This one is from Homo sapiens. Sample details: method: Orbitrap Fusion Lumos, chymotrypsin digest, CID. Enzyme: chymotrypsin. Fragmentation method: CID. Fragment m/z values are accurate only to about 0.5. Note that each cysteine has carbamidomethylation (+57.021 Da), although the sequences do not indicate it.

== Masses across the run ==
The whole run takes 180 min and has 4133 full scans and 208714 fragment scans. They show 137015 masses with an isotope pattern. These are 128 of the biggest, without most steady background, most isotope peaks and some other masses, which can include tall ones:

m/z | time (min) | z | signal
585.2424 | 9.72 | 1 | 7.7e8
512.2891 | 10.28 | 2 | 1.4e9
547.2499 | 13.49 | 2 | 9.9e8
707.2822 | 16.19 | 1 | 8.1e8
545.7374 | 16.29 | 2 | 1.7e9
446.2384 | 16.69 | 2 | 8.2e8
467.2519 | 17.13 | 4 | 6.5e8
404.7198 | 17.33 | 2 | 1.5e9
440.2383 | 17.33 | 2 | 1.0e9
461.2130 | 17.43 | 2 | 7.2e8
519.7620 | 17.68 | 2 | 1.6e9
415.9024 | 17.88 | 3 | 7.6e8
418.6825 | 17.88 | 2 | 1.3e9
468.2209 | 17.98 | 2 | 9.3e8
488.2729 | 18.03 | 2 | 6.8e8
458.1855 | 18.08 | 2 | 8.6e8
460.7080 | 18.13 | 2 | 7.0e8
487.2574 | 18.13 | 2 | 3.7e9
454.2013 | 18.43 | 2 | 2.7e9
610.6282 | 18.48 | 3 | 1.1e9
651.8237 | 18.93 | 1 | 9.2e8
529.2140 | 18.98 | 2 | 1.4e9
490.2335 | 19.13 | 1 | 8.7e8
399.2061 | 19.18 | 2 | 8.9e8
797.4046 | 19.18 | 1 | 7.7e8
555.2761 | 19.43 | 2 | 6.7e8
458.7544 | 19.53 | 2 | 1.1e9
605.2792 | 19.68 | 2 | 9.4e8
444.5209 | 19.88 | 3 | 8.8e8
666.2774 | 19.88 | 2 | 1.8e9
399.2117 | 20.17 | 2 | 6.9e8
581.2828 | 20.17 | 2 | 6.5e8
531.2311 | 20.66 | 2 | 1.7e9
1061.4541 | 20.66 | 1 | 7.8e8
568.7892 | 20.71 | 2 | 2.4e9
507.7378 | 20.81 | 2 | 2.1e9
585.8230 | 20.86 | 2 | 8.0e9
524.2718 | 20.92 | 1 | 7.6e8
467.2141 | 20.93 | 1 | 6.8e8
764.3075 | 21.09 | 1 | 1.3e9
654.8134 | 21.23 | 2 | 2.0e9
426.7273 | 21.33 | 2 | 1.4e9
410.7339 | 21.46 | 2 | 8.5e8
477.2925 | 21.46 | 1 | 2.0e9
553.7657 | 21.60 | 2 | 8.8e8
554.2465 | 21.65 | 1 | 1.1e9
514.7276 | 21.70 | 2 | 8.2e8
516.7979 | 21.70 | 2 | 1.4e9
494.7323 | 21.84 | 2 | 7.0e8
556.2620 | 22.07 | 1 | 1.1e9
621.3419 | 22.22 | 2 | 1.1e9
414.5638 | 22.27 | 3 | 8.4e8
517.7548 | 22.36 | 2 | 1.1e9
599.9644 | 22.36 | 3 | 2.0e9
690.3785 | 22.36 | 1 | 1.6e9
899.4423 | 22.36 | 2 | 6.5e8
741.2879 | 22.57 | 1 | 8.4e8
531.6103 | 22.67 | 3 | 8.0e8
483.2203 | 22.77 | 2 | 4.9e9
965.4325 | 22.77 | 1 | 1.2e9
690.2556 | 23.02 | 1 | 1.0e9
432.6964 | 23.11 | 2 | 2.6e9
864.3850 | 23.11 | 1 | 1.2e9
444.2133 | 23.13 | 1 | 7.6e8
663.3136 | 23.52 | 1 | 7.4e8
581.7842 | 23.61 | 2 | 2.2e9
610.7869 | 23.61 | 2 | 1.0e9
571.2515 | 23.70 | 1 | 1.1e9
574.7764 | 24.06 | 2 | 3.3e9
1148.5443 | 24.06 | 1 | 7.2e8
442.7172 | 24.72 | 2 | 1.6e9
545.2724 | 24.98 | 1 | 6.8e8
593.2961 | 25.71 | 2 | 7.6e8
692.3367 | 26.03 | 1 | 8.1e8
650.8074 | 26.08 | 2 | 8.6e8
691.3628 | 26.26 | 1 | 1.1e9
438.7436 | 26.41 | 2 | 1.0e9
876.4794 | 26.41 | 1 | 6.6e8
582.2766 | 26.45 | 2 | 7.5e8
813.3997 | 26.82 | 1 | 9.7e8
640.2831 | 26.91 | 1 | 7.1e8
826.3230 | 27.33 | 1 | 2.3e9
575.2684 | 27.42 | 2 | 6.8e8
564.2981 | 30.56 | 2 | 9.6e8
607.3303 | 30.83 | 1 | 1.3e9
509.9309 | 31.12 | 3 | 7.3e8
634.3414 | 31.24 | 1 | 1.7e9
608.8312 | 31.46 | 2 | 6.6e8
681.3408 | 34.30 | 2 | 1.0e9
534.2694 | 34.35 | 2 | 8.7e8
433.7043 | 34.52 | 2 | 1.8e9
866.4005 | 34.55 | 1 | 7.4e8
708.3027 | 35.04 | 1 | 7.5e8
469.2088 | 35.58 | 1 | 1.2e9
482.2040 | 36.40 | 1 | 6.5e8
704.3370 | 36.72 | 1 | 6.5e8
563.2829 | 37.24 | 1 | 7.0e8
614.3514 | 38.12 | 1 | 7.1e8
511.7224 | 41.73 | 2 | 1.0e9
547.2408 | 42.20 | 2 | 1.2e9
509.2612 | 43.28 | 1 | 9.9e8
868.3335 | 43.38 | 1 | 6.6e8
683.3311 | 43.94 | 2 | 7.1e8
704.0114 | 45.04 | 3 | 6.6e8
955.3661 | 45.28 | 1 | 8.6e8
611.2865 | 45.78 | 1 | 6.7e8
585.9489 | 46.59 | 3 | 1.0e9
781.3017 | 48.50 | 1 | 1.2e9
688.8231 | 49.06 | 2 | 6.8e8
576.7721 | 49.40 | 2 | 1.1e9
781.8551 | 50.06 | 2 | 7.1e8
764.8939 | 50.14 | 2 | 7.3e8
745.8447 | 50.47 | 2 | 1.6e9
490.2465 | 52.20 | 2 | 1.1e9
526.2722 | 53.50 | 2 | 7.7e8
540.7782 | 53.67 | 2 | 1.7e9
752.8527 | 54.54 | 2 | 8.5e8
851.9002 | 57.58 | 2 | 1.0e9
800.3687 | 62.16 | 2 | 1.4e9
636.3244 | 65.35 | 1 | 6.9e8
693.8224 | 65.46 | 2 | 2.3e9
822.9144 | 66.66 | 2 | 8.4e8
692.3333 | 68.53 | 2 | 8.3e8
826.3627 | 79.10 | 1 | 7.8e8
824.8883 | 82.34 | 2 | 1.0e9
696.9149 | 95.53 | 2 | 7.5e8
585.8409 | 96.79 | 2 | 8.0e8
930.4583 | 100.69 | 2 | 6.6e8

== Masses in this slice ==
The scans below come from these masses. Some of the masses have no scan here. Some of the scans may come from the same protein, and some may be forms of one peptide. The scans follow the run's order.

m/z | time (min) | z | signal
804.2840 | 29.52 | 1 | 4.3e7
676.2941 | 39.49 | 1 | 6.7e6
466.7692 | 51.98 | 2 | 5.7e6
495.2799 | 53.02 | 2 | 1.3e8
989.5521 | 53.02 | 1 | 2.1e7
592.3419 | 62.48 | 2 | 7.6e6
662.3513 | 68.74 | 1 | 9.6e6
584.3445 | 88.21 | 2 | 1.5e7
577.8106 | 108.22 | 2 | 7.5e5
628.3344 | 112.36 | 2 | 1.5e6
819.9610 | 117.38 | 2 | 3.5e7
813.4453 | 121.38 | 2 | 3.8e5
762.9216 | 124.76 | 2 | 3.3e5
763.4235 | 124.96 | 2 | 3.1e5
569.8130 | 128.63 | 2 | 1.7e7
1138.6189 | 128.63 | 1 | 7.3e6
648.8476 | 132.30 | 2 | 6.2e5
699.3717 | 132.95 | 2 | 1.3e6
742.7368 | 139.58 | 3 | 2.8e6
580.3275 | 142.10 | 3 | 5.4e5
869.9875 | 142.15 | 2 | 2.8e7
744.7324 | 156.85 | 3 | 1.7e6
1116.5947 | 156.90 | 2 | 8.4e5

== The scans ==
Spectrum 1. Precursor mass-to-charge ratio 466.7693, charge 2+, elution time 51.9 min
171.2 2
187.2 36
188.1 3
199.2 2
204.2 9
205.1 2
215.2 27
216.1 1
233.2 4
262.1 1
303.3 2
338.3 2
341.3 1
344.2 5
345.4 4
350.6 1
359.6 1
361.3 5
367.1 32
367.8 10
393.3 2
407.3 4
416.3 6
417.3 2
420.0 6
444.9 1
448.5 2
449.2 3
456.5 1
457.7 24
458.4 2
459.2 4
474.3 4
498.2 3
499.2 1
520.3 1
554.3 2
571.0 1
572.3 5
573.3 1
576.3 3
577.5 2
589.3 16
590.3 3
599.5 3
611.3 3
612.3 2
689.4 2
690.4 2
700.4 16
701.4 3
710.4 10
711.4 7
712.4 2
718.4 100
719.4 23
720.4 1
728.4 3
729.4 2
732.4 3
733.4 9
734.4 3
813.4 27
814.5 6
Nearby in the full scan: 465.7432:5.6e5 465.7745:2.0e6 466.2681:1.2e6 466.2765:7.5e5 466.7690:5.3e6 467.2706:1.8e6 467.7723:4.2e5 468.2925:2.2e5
Plausible peptides:
- TLEDLKIT (0.99)
Protein: Monocyte differentiation antigen CD14 (CD14, P08571)
Annotation: a2 at 187.2 | b2 at 215.2 | y2 at 233.2 | y3 at 361.3 | y7++ at 416.3 | precursor-H2O++ at 457.7 | b4 at 459.2 | y4 at 474.3 | b5 at 572.3 | b5 M+1 at 573.3 | y5 at 589.3 | y5 M+1 at 590.3 | b6 at 700.4 | y6 at 718.4 | y6 M+1 at 719.4 | b7 at 813.4

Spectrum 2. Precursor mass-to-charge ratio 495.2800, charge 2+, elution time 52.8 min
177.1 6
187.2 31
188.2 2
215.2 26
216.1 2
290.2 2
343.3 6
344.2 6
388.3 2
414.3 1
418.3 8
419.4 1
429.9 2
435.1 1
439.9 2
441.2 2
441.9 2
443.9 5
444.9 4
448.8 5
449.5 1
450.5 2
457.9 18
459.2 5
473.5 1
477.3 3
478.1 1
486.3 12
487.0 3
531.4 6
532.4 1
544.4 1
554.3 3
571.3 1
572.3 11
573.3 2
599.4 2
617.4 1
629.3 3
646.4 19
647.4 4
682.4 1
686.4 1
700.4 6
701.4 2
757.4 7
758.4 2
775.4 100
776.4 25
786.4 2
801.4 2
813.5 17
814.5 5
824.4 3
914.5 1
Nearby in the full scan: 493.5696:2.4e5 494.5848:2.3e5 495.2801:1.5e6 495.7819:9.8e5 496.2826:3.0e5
Relative to scan 1, the neutral mass is about 57.02 Da heavier. Shared peaks include scan 1's b2, b4, b5, b6 and b7. Moved by the same mass: that scan's y2 to 290.2 (y3 here), y3 to 418.3 (y4 here), y4 to 531.4 (y5 here), y5 to 646.4 (y6 here), y6 to 775.4 (y7 here).
Plausible peptides:
- TLEDLKITG (0.99)
Protein: Monocyte differentiation antigen CD14 (CD14, P08571)
Annotation: y2 at 177.1 | a2 at 187.2 | b2 at 215.2 | y3 at 290.2 | b3 at 344.2 | y4 at 418.3 | y4 M+1 at 419.4 | b8++ at 457.9 | b4 at 459.2 | precursor-H2O++ at 486.3 | y5 at 531.4 | y5 M+1 at 532.4 | b5-H2O at 554.3 | b5 at 572.3 | b5 M+1 at 573.3 | y6-NH3 at 629.3 | y6 at 646.4 | y6 M+1 at 647.4 | b6 at 700.4 | b6 M+1 at 701.4 | y7-H2O at 757.4 | y7 at 775.4 | y7 M+1 at 776.4 | b7 at 813.5 | b7 M+1 at 814.5

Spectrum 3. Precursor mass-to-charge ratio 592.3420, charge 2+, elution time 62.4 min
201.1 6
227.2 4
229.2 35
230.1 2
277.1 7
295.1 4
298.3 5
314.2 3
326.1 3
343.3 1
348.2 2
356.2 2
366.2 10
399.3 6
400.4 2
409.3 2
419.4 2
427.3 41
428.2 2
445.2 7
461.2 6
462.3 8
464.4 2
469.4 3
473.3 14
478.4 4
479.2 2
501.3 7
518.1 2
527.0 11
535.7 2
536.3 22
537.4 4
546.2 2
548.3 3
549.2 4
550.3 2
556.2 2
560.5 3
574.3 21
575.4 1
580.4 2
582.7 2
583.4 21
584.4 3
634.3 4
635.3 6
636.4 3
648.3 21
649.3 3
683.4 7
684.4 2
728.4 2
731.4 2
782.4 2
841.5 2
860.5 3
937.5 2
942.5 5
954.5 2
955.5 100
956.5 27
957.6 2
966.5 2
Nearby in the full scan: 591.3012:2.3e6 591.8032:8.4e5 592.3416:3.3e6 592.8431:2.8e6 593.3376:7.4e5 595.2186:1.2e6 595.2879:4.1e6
Plausible peptides:
- KITGTM[Oxidation]PPLPL (0.99)
Protein: Monocyte differentiation antigen CD14 (CD14, P08571)
Annotation: y2 at 229.2 | b3-NH3 at 326.1 | b3 at 343.3 | a5 at 473.3 | b5 at 501.3 | b10++ at 527.0 | y5 at 536.3 | y5 M+1 at 537.4 | precursor-H2O++ at 583.4 | b6 at 648.3 | b6 M+1 at 649.3 | y6 at 683.4 | y6 M+1 at 684.4 | b9-H2O at 937.5 | y9 at 942.5 | b9 at 955.5 | b9 M+1 at 956.5

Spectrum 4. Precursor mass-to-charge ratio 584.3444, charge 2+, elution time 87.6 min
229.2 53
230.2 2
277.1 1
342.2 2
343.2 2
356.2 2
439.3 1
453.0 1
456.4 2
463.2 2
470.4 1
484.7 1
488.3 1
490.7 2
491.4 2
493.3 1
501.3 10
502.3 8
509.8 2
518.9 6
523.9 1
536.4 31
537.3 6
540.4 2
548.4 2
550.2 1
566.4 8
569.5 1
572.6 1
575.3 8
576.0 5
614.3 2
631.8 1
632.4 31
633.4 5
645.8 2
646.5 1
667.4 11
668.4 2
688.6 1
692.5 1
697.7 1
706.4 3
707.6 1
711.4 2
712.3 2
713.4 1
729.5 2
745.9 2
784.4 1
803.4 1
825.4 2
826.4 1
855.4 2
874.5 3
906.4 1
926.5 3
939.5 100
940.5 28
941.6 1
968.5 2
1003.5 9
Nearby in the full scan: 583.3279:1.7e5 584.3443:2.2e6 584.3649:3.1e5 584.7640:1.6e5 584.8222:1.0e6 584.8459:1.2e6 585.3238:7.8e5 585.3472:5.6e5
Relative to scan 3, this peptide measures about 16.00 Da lighter. The peaks in common include that scan's b5, y2 and y5. Shifted by that mass, divided by the ion's charge: scan 3's b6 to 632.4, b9 to 939.5, b10++ to 518.9, y6 to 667.4, y9 to 926.5.
Plausible peptides:
- KITGTMPPLPL (0.99)
Protein: Monocyte differentiation antigen CD14 (CD14, P08571)
Annotation: y2 at 229.2 | y3 at 342.2 | b5 at 501.3 | b10++ at 518.9 | y5 at 536.4 | y5 M+1 at 537.3 | precursor-H2O++ at 575.3 | b6 at 632.4 | b6 M+1 at 633.4 | y6 at 667.4 | y6 M+1 at 668.4 | y9 at 926.5 | b9 at 939.5 | b9 M+1 at 940.5

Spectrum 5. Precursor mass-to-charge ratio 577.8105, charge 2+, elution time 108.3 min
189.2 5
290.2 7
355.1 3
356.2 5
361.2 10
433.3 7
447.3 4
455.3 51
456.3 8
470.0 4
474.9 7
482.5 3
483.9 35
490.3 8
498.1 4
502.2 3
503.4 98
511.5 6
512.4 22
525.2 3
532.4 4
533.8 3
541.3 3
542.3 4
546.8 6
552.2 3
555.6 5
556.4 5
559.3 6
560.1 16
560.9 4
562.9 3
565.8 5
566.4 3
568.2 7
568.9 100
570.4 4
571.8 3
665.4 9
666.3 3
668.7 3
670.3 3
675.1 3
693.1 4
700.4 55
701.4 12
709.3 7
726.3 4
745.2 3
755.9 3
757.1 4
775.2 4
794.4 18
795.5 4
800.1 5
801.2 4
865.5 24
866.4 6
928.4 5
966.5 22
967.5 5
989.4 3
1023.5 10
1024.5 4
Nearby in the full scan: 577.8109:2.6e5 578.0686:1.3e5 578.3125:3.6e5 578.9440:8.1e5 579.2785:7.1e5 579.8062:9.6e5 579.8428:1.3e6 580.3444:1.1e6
Plausible peptides:
- M[Oxidation]PPLPLEATGL (0.99)
Protein: Monocyte differentiation antigen CD14 (CD14, P08571)
Annotation: y2 at 189.2 | y3 at 290.2 | y4 at 361.2 | b4 at 455.3 | b4 M+1 at 456.3 | y5 at 490.3 | b5 at 552.2 | precursor-H2O++ at 568.9 | b6 at 665.4 | b6 M+1 at 666.3 | y7 at 700.4 | y7 M+1 at 701.4 | b7 at 794.4 | b8 at 865.5 | b8 M+1 at 866.4 | b9 at 966.5 | b9 M+1 at 967.5 | b10 at 1023.5 | b10 M+1 at 1024.5

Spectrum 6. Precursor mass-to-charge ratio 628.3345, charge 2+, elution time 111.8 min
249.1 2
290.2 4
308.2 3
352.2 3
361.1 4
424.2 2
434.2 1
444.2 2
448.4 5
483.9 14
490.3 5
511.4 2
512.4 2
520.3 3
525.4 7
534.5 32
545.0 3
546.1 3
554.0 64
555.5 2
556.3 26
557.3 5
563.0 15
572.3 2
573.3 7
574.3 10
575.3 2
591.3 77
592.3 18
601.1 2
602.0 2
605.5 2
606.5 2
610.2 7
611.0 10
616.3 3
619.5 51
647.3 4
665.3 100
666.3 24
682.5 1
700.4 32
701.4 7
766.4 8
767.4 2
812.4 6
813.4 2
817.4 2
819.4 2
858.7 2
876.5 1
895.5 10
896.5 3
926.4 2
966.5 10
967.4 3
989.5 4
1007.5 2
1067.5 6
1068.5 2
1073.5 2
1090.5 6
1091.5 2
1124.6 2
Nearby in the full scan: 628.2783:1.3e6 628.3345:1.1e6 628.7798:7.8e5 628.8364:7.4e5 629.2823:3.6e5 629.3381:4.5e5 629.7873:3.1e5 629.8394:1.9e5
Relative to scan 5, this peptide measures about 101.05 Da heavier. Shared peaks include scan 5's y3, y4, y5 and y7. Moved by the same mass: that scan's b4 to 556.3 (b5 here), b6 to 766.4 (b7 here), b7 to 895.5 (b8 here), b8 to 966.5 (b9 here), b9 to 1067.5 (b10 here).
Plausible peptides:
- TM[Oxidation]PPLPLEATGL (0.98)
Protein: Monocyte differentiation antigen CD14 (CD14, P08571)
Annotation: b2 at 249.1 | y3 at 290.2 | y4 at 361.1 | y5 at 490.3 | b5 at 556.3 | b5 M+1 at 557.3 | precursor-H2O++ at 619.5 | y7 at 700.4 | y7 M+1 at 701.4 | b7 at 766.4 | b7 M+1 at 767.4 | b8 at 895.5 | b8 M+1 at 896.5 | b9 at 966.5 | b9 M+1 at 967.4 | y10-H2O at 989.5 | b10 at 1067.5 | b10 M+1 at 1068.5 | b11 at 1124.6

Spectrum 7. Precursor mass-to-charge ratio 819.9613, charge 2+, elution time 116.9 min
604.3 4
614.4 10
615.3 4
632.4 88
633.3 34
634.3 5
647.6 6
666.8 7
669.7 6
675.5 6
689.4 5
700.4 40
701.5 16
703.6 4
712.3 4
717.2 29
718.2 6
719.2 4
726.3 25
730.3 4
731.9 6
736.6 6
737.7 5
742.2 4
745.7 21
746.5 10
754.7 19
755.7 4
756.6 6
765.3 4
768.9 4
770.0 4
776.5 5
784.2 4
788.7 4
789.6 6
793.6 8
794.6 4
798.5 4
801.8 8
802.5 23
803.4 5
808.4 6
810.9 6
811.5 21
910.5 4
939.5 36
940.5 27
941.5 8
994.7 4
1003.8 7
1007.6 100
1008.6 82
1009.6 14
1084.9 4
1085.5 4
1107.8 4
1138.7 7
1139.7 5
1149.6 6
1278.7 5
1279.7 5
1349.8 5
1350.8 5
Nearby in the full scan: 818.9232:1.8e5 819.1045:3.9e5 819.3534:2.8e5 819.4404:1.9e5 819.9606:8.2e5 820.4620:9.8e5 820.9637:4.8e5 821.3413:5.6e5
Relative to scan 4, this peptide measures about 471.23 Da heavier. Recurring here: that scan's b6 and b9. Shifted by that mass, divided by the ion's charge: that scan's b10++ to 754.7 (b15++ here), y2 to 700.4 (y7 here), y5 to 1007.6 (y10 here), y6 to 1138.7 (y11 here).
Plausible peptides:
- KITGTMPPLPLEATGL (0.99)
Protein: Monocyte differentiation antigen CD14 (CD14, P08571)
Annotation: a6 at 604.3 | b6-H2O at 614.4 | b6 at 632.4 | b6 M+1 at 633.3 | y7 at 700.4 | b7-NH3 at 712.3 | b14++ at 726.3 | b15++ at 754.7 | b8-H2O at 808.4 | y9 at 910.5 | b9 at 939.5 | b9 M+1 at 940.5 | y10 at 1007.6 | y11 at 1138.7 | y11 M+1 at 1139.7 | b11 at 1149.6 | b13 at 1349.8

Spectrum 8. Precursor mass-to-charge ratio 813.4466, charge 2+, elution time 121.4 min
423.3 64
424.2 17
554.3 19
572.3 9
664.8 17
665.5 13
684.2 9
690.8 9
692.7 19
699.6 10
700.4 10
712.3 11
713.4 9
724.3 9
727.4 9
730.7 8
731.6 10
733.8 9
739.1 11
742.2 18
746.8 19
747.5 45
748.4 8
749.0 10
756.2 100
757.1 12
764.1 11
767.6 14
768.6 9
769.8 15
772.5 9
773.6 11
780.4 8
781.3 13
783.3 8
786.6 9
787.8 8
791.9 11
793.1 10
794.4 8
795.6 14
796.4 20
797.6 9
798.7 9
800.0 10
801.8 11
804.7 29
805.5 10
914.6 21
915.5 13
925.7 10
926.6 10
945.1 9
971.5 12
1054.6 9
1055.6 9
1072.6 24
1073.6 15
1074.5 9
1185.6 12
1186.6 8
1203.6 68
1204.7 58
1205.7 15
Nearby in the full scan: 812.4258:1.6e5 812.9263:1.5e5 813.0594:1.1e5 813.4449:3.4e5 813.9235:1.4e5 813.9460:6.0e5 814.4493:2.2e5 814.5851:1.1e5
Against scan 2, the neutral mass is about 636.33 Da heavier. The peaks in common include that scan's b5 and b6. Moved by the same mass: that scan's y3 to 926.6 (y9 here), y4 to 1054.6 (y10 here).
Plausible peptides:
- TLEDLKITGTMPPLP (0.99)
Protein: Monocyte differentiation antigen CD14 (CD14, P08571)
Annotation: y4 at 423.3 | y4 M+1 at 424.2 | y5 or b5-H2O at 554.3 | b5 at 572.3 | b6 at 700.4 | y7 at 712.3 | b14++ at 756.2 | precursor-H2O++ at 804.7 | b8 at 914.6 | b8 M+1 at 915.5 | y9 at 926.6 | b9 at 971.5 | y10 at 1054.6 | b10 at 1072.6 | b10 M+1 at 1073.6 | b11 at 1203.6 | b11 M+1 at 1204.7

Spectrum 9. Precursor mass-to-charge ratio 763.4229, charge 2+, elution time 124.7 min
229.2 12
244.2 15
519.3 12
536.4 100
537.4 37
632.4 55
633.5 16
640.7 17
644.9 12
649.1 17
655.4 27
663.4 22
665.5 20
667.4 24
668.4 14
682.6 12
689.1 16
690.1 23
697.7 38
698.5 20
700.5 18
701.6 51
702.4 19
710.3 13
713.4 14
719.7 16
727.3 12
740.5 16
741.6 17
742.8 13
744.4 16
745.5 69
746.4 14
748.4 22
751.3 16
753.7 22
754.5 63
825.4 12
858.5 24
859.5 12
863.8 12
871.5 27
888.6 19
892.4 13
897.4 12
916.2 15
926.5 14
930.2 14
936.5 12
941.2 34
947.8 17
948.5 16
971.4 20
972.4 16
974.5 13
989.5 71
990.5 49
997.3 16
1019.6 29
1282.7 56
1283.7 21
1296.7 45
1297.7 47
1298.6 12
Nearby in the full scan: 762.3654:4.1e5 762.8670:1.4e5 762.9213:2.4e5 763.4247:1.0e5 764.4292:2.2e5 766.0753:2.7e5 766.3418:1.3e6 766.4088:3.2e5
Plausible peptides:
- EDLKITGTMPPLPL as its M+1 isotope (0.99)
Protein: Monocyte differentiation antigen CD14 (CD14, P08571)
Annotation: y2 at 229.2 | y5 at 536.4 | y5 M+1 at 537.4 | y6 at 667.4 | b13++ at 697.7 | b6 at 700.5 | y8 at 825.4 | b8 at 858.5 | b8 M+1 at 859.5 | y9 at 926.5 | b9-H2O at 971.4 | b9 at 989.5 | b9 M+1 at 990.5 | b12 at 1296.7

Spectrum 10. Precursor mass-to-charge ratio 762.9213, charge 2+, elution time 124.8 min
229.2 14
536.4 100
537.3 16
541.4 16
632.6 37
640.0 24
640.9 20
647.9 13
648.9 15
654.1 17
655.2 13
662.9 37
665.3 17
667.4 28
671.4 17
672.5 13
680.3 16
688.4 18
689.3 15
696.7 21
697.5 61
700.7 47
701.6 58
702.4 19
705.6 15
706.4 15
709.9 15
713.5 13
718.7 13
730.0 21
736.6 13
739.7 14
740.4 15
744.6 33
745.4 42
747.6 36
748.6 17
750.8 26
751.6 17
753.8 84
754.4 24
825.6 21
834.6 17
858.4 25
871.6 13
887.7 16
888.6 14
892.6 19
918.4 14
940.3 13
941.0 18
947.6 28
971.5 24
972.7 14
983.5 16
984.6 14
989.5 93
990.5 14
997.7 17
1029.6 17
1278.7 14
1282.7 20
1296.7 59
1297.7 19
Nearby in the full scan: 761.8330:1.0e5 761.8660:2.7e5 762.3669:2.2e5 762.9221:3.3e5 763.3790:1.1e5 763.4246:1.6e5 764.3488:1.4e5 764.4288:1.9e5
Relative to scan 4, this peptide measures about 357.15 Da heavier. The peaks in common include that scan's y2, y5 and y6. Shifted by that mass, divided by the ion's charge: that scan's b5 to 858.4 (b8 here), b6 to 989.5 (b9 here), b9 to 1296.7 (b12 here), b10++ to 697.5 (b13++ here).
Plausible peptides:
- EDLKITGTMPPLPL (0.90)
Protein: Monocyte differentiation antigen CD14 (CD14, P08571)
Annotation: y2 at 229.2 | y5 at 536.4 | y5 M+1 at 537.3 | y6 at 667.4 | b13++ at 697.5 | b7-NH3 at 740.4 | precursor-H2O++ at 753.8 | b8 at 858.4 | b9-H2O at 971.5 | b9 at 989.5 | b9 M+1 at 990.5 | b12-H2O at 1278.7 | b12 at 1296.7 | b12 M+1 at 1297.7

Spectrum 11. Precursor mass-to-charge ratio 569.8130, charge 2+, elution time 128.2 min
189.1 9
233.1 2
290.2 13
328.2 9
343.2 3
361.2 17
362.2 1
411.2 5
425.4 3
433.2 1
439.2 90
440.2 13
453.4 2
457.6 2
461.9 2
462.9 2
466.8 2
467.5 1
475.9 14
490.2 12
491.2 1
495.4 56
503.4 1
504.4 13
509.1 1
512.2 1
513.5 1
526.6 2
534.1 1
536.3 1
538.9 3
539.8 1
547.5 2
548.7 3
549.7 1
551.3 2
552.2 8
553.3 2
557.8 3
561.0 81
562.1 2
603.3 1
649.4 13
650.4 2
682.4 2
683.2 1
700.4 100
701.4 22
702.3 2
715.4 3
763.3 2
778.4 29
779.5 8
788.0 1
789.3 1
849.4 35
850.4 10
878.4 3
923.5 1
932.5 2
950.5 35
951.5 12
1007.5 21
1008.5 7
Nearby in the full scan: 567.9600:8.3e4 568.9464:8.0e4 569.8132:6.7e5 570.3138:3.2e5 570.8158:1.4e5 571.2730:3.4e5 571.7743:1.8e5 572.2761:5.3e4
Against scan 5, the neutral mass is about 16.00 Da lighter. Recurring here: that scan's y2, y3, y4, y5 and y7. Shifted by that mass: scan 5's b4 to 439.2, b5 to 536.3, b6 to 649.4, b7 to 778.4, b8 to 849.4.
Plausible peptides:
- MPPLPLEATGL (0.99)
Protein: Monocyte differentiation antigen CD14 (CD14, P08571)
Annotation: y2 at 189.1 | y3 at 290.2 | y4-H2O at 343.2 | y4 at 361.2 | y4 M+1 at 362.2 | a4 at 411.2 | b4 at 439.2 | b4 M+1 at 440.2 | y5 at 490.2 | y5 M+1 at 491.2 | b5 at 536.3 | precursor-H2O++ at 561.0 | b6 at 649.4 | b6 M+1 at 650.4 | y7-H2O at 682.4 | y7 at 700.4 | y7 M+1 at 701.4 | b7 at 778.4 | b7 M+1 at 779.5 | b8 at 849.4 | b8 M+1 at 850.4 | b9 at 950.5 | b9 M+1 at 951.5 | y10 or b10 at 1007.5

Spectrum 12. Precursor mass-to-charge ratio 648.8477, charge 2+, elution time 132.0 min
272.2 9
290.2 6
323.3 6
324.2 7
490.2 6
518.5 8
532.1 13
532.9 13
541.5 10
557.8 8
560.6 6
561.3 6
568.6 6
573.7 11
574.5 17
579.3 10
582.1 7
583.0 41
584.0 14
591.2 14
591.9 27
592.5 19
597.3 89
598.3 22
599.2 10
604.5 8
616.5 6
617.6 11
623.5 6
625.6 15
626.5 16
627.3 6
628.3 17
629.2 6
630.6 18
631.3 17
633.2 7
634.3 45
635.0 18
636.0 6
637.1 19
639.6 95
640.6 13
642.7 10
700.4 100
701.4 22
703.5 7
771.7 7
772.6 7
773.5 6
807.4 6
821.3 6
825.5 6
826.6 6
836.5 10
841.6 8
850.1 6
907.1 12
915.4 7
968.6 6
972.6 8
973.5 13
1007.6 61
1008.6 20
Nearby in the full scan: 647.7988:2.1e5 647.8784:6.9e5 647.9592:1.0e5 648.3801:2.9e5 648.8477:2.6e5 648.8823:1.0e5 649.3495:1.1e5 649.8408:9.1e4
Plausible peptides:
- GTMPPLPLEATGL (0.45)
Protein: Monocyte differentiation antigen CD14 (CD14, P08571), if the peptide is right
Annotation: b3-H2O or y3-H2O at 272.2 | y5 at 490.2 | b6-H2O at 579.3 | b6 at 597.3 | b6 M+1 at 598.3 | precursor-H2O++ at 639.6 | y7 at 700.4 | y7 M+1 at 701.4 | b8 at 807.4 | y10 at 1007.6 | y10 M+1 at 1008.6

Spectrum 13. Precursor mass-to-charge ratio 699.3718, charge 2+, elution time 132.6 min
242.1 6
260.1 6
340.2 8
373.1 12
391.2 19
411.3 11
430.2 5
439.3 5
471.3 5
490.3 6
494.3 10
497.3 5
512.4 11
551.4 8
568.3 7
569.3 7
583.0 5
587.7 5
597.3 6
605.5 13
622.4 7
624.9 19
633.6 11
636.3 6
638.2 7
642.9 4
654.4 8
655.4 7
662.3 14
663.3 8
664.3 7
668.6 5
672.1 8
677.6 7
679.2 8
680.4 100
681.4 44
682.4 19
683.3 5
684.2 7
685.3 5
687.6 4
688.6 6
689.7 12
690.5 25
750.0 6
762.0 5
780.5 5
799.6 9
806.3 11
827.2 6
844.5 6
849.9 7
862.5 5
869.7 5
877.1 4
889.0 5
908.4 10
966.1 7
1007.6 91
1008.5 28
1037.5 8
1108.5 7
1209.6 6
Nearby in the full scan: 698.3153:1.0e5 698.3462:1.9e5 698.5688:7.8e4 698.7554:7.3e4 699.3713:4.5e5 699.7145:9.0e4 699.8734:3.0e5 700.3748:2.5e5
Relative to scan 7, the neutral mass is about 241.18 Da lighter. The peaks in common include scan 7's y10. Shifted by that mass: scan 7's b6 to 391.2 (b4 here), b11 to 908.4 (b9 here), b13 to 1108.5 (b11 here).
Plausible peptides:
- TGTMPPLPLEATGL (0.90)
Protein: Monocyte differentiation antigen CD14 (CD14, P08571)
Annotation: b3-H2O at 242.1 | b3 at 260.1 | b4-H2O at 373.1 | b4 at 391.2 | y5 at 490.3 | b7-H2O at 680.4 | b7-H2O M+1 at 681.4 | precursor-H2O++ at 690.5 | b9 at 908.4 | y10 at 1007.6 | y10 M+1 at 1008.5 | b10 at 1037.5 | b11 at 1108.5 | b12 at 1209.6

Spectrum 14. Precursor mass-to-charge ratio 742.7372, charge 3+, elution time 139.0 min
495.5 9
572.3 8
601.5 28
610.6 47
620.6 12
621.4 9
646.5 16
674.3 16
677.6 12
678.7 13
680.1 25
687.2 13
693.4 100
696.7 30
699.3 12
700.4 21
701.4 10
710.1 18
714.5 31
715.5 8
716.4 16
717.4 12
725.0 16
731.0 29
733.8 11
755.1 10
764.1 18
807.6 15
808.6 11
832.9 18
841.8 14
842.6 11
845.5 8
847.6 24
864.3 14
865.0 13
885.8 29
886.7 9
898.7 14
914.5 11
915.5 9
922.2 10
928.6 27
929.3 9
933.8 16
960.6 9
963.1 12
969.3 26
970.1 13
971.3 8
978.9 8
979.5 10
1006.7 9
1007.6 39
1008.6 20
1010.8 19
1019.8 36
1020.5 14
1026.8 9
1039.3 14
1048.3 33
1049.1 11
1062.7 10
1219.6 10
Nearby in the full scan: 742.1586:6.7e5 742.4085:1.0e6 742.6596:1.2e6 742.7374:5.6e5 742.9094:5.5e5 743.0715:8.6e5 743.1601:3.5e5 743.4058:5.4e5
Relative to scan 7, this peptide measures about 587.28 Da heavier. Recurring here: that scan's y10. Moved by the same mass, divided by the ion's charge: that scan's b6 to 1219.6 (b11 here), b14++ to 1019.8 (b19++ here), b15++ to 1048.3 (b20++ here).
Plausible peptides:
- TLEDLKITGTM[Oxidation]PPLPLEATGL (0.99)
Protein: Monocyte differentiation antigen CD14 (CD14, P08571)
Annotation: b5 at 572.3 | b11++ at 610.6 | y7 or b6 at 700.4 | b14++ at 764.1 | b8 at 914.5 | b18++ at 969.3 | y19++ at 1006.7 | y10 at 1007.6 | y10 M+1 at 1008.6 | b19++ at 1019.8 | b20++ at 1048.3 | b11 at 1219.6

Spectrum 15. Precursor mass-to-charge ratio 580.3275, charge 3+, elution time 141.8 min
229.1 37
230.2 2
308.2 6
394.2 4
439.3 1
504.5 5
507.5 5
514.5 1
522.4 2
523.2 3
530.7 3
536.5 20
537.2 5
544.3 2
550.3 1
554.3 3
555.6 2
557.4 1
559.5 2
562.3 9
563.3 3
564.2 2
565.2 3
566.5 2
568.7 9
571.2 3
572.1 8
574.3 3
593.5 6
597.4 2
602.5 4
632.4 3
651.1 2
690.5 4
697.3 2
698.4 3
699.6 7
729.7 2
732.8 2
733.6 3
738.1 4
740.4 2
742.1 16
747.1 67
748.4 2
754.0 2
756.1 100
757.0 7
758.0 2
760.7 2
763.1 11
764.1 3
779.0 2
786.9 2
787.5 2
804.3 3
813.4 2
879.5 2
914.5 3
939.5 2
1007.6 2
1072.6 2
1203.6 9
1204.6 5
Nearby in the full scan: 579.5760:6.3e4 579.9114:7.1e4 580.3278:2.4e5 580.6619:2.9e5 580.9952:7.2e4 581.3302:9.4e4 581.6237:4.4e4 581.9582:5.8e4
Compared with scan 8, the neutral mass is about 113.08 Da heavier. The peaks in common include that scan's b5, b8, b10, b11 and b14++. Moved by the same mass: that scan's y4 to 536.5 (y5 here).
Plausible peptides:
- TLEDLKITGTMPPLPL (0.99)
Protein: Monocyte differentiation antigen CD14 (CD14, P08571)
Annotation: y2 at 229.1 | y5 at 536.5 | b5-H2O at 554.3 | b5 at 572.1 | b11++ at 602.5 | b12++ at 651.1 | y13++ at 698.4 | b13++ at 699.6 | b14-H2O++ at 747.1 | b14++ at 756.1 | y14++ at 763.1 | b8 at 914.5 | b10 at 1072.6 | b11 at 1203.6 | b11 M+1 at 1204.6

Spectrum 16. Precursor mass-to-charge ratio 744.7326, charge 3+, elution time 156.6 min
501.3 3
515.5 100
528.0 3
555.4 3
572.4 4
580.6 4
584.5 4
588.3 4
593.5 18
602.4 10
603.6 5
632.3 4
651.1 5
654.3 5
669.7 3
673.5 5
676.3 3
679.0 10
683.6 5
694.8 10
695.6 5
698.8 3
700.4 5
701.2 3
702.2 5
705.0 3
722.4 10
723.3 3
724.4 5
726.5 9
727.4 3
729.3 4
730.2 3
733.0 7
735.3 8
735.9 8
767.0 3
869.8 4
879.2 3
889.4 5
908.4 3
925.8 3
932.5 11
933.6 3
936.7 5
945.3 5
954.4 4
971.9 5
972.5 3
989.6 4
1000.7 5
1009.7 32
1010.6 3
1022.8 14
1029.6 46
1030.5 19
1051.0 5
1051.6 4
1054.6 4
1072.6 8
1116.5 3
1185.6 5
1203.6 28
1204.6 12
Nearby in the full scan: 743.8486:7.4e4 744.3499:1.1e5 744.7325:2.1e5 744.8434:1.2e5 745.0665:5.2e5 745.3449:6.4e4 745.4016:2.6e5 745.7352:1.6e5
Compared with scan 14, this peptide measures about 5.99 Da heavier. The peaks in common include that scan's b5. Moved by the same mass, divided by the ion's charge: scan 14's b19++ to 1022.8, y19++ to 1009.7.
Plausible peptides:
- TLEDLKITGTMPPLPLEATGL with a sodium ion in place of a proton (+21.982 Da); the site is not settled (0.90)
Protein: Monocyte differentiation antigen CD14 (CD14, P08571)
Annotation: b5 at 572.4 | b11-H2O++ at 593.5 | b11++ at 602.4 | b6 at 700.4 | b6 M+1 at 701.2 | y7 at 722.4 | y7 M+1 at 723.3 | y9 at 932.5 | y9 M+1 at 933.6 | y19++ at 1009.7 | b19++ at 1022.8 | y10 at 1029.6 | y10 M+1 at 1030.5 | b10-H2O at 1054.6 | b10 at 1072.6 | b11-H2O at 1185.6 | b11 at 1203.6 | b11 M+1 at 1204.6

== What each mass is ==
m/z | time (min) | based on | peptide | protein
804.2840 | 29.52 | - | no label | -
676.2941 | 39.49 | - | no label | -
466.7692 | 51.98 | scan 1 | TLEDLKIT | CD14
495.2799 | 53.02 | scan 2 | TLEDLKITG | CD14
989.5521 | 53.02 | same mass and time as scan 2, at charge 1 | TLEDLKITG | CD14
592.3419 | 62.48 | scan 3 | KITGTM[Oxidation]PPLPL | CD14
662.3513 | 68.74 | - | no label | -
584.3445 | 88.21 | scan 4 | KITGTMPPLPL | CD14
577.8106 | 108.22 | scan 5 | M[Oxidation]PPLPLEATGL | CD14
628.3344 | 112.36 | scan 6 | TM[Oxidation]PPLPLEATGL | CD14
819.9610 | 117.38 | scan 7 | KITGTMPPLPLEATGL | CD14
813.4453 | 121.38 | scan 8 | TLEDLKITGTMPPLP | CD14
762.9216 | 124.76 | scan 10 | EDLKITGTMPPLPL | CD14
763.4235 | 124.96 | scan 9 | EDLKITGTMPPLPL as its M+1 isotope | CD14
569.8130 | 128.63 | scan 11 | MPPLPLEATGL | CD14
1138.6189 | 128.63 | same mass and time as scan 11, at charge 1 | MPPLPLEATGL | CD14
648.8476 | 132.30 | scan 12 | GTMPPLPLEATGL (only a guess) | CD14, if the peptide is right
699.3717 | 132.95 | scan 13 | TGTMPPLPLEATGL | CD14
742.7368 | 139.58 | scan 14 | TLEDLKITGTM[Oxidation]PPLPLEATGL | CD14
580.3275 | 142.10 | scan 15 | TLEDLKITGTMPPLPL | CD14
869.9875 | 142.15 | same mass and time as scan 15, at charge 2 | TLEDLKITGTMPPLPL | CD14
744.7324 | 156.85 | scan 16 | TLEDLKITGTMPPLPLEATGL, carrying a sodium ion in place of a proton (+21.982 Da) at an undetermined site | CD14
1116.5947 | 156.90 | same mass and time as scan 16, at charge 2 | TLEDLKITGTMPPLPLEATGL and a sodium ion in place of a proton (+21.982 Da), position not fixed by the fragments | CD14

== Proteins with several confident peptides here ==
- Scans 1, 2, 3, 4, 5, 6, 7, 8, 9, 10, 11, 13, 14, 15 and 16: 11 peptides of Monocyte differentiation antigen CD14 (CD14, P08571). These scans cover residues 122-142 of its 375 residues. Scan 12 may belong here too.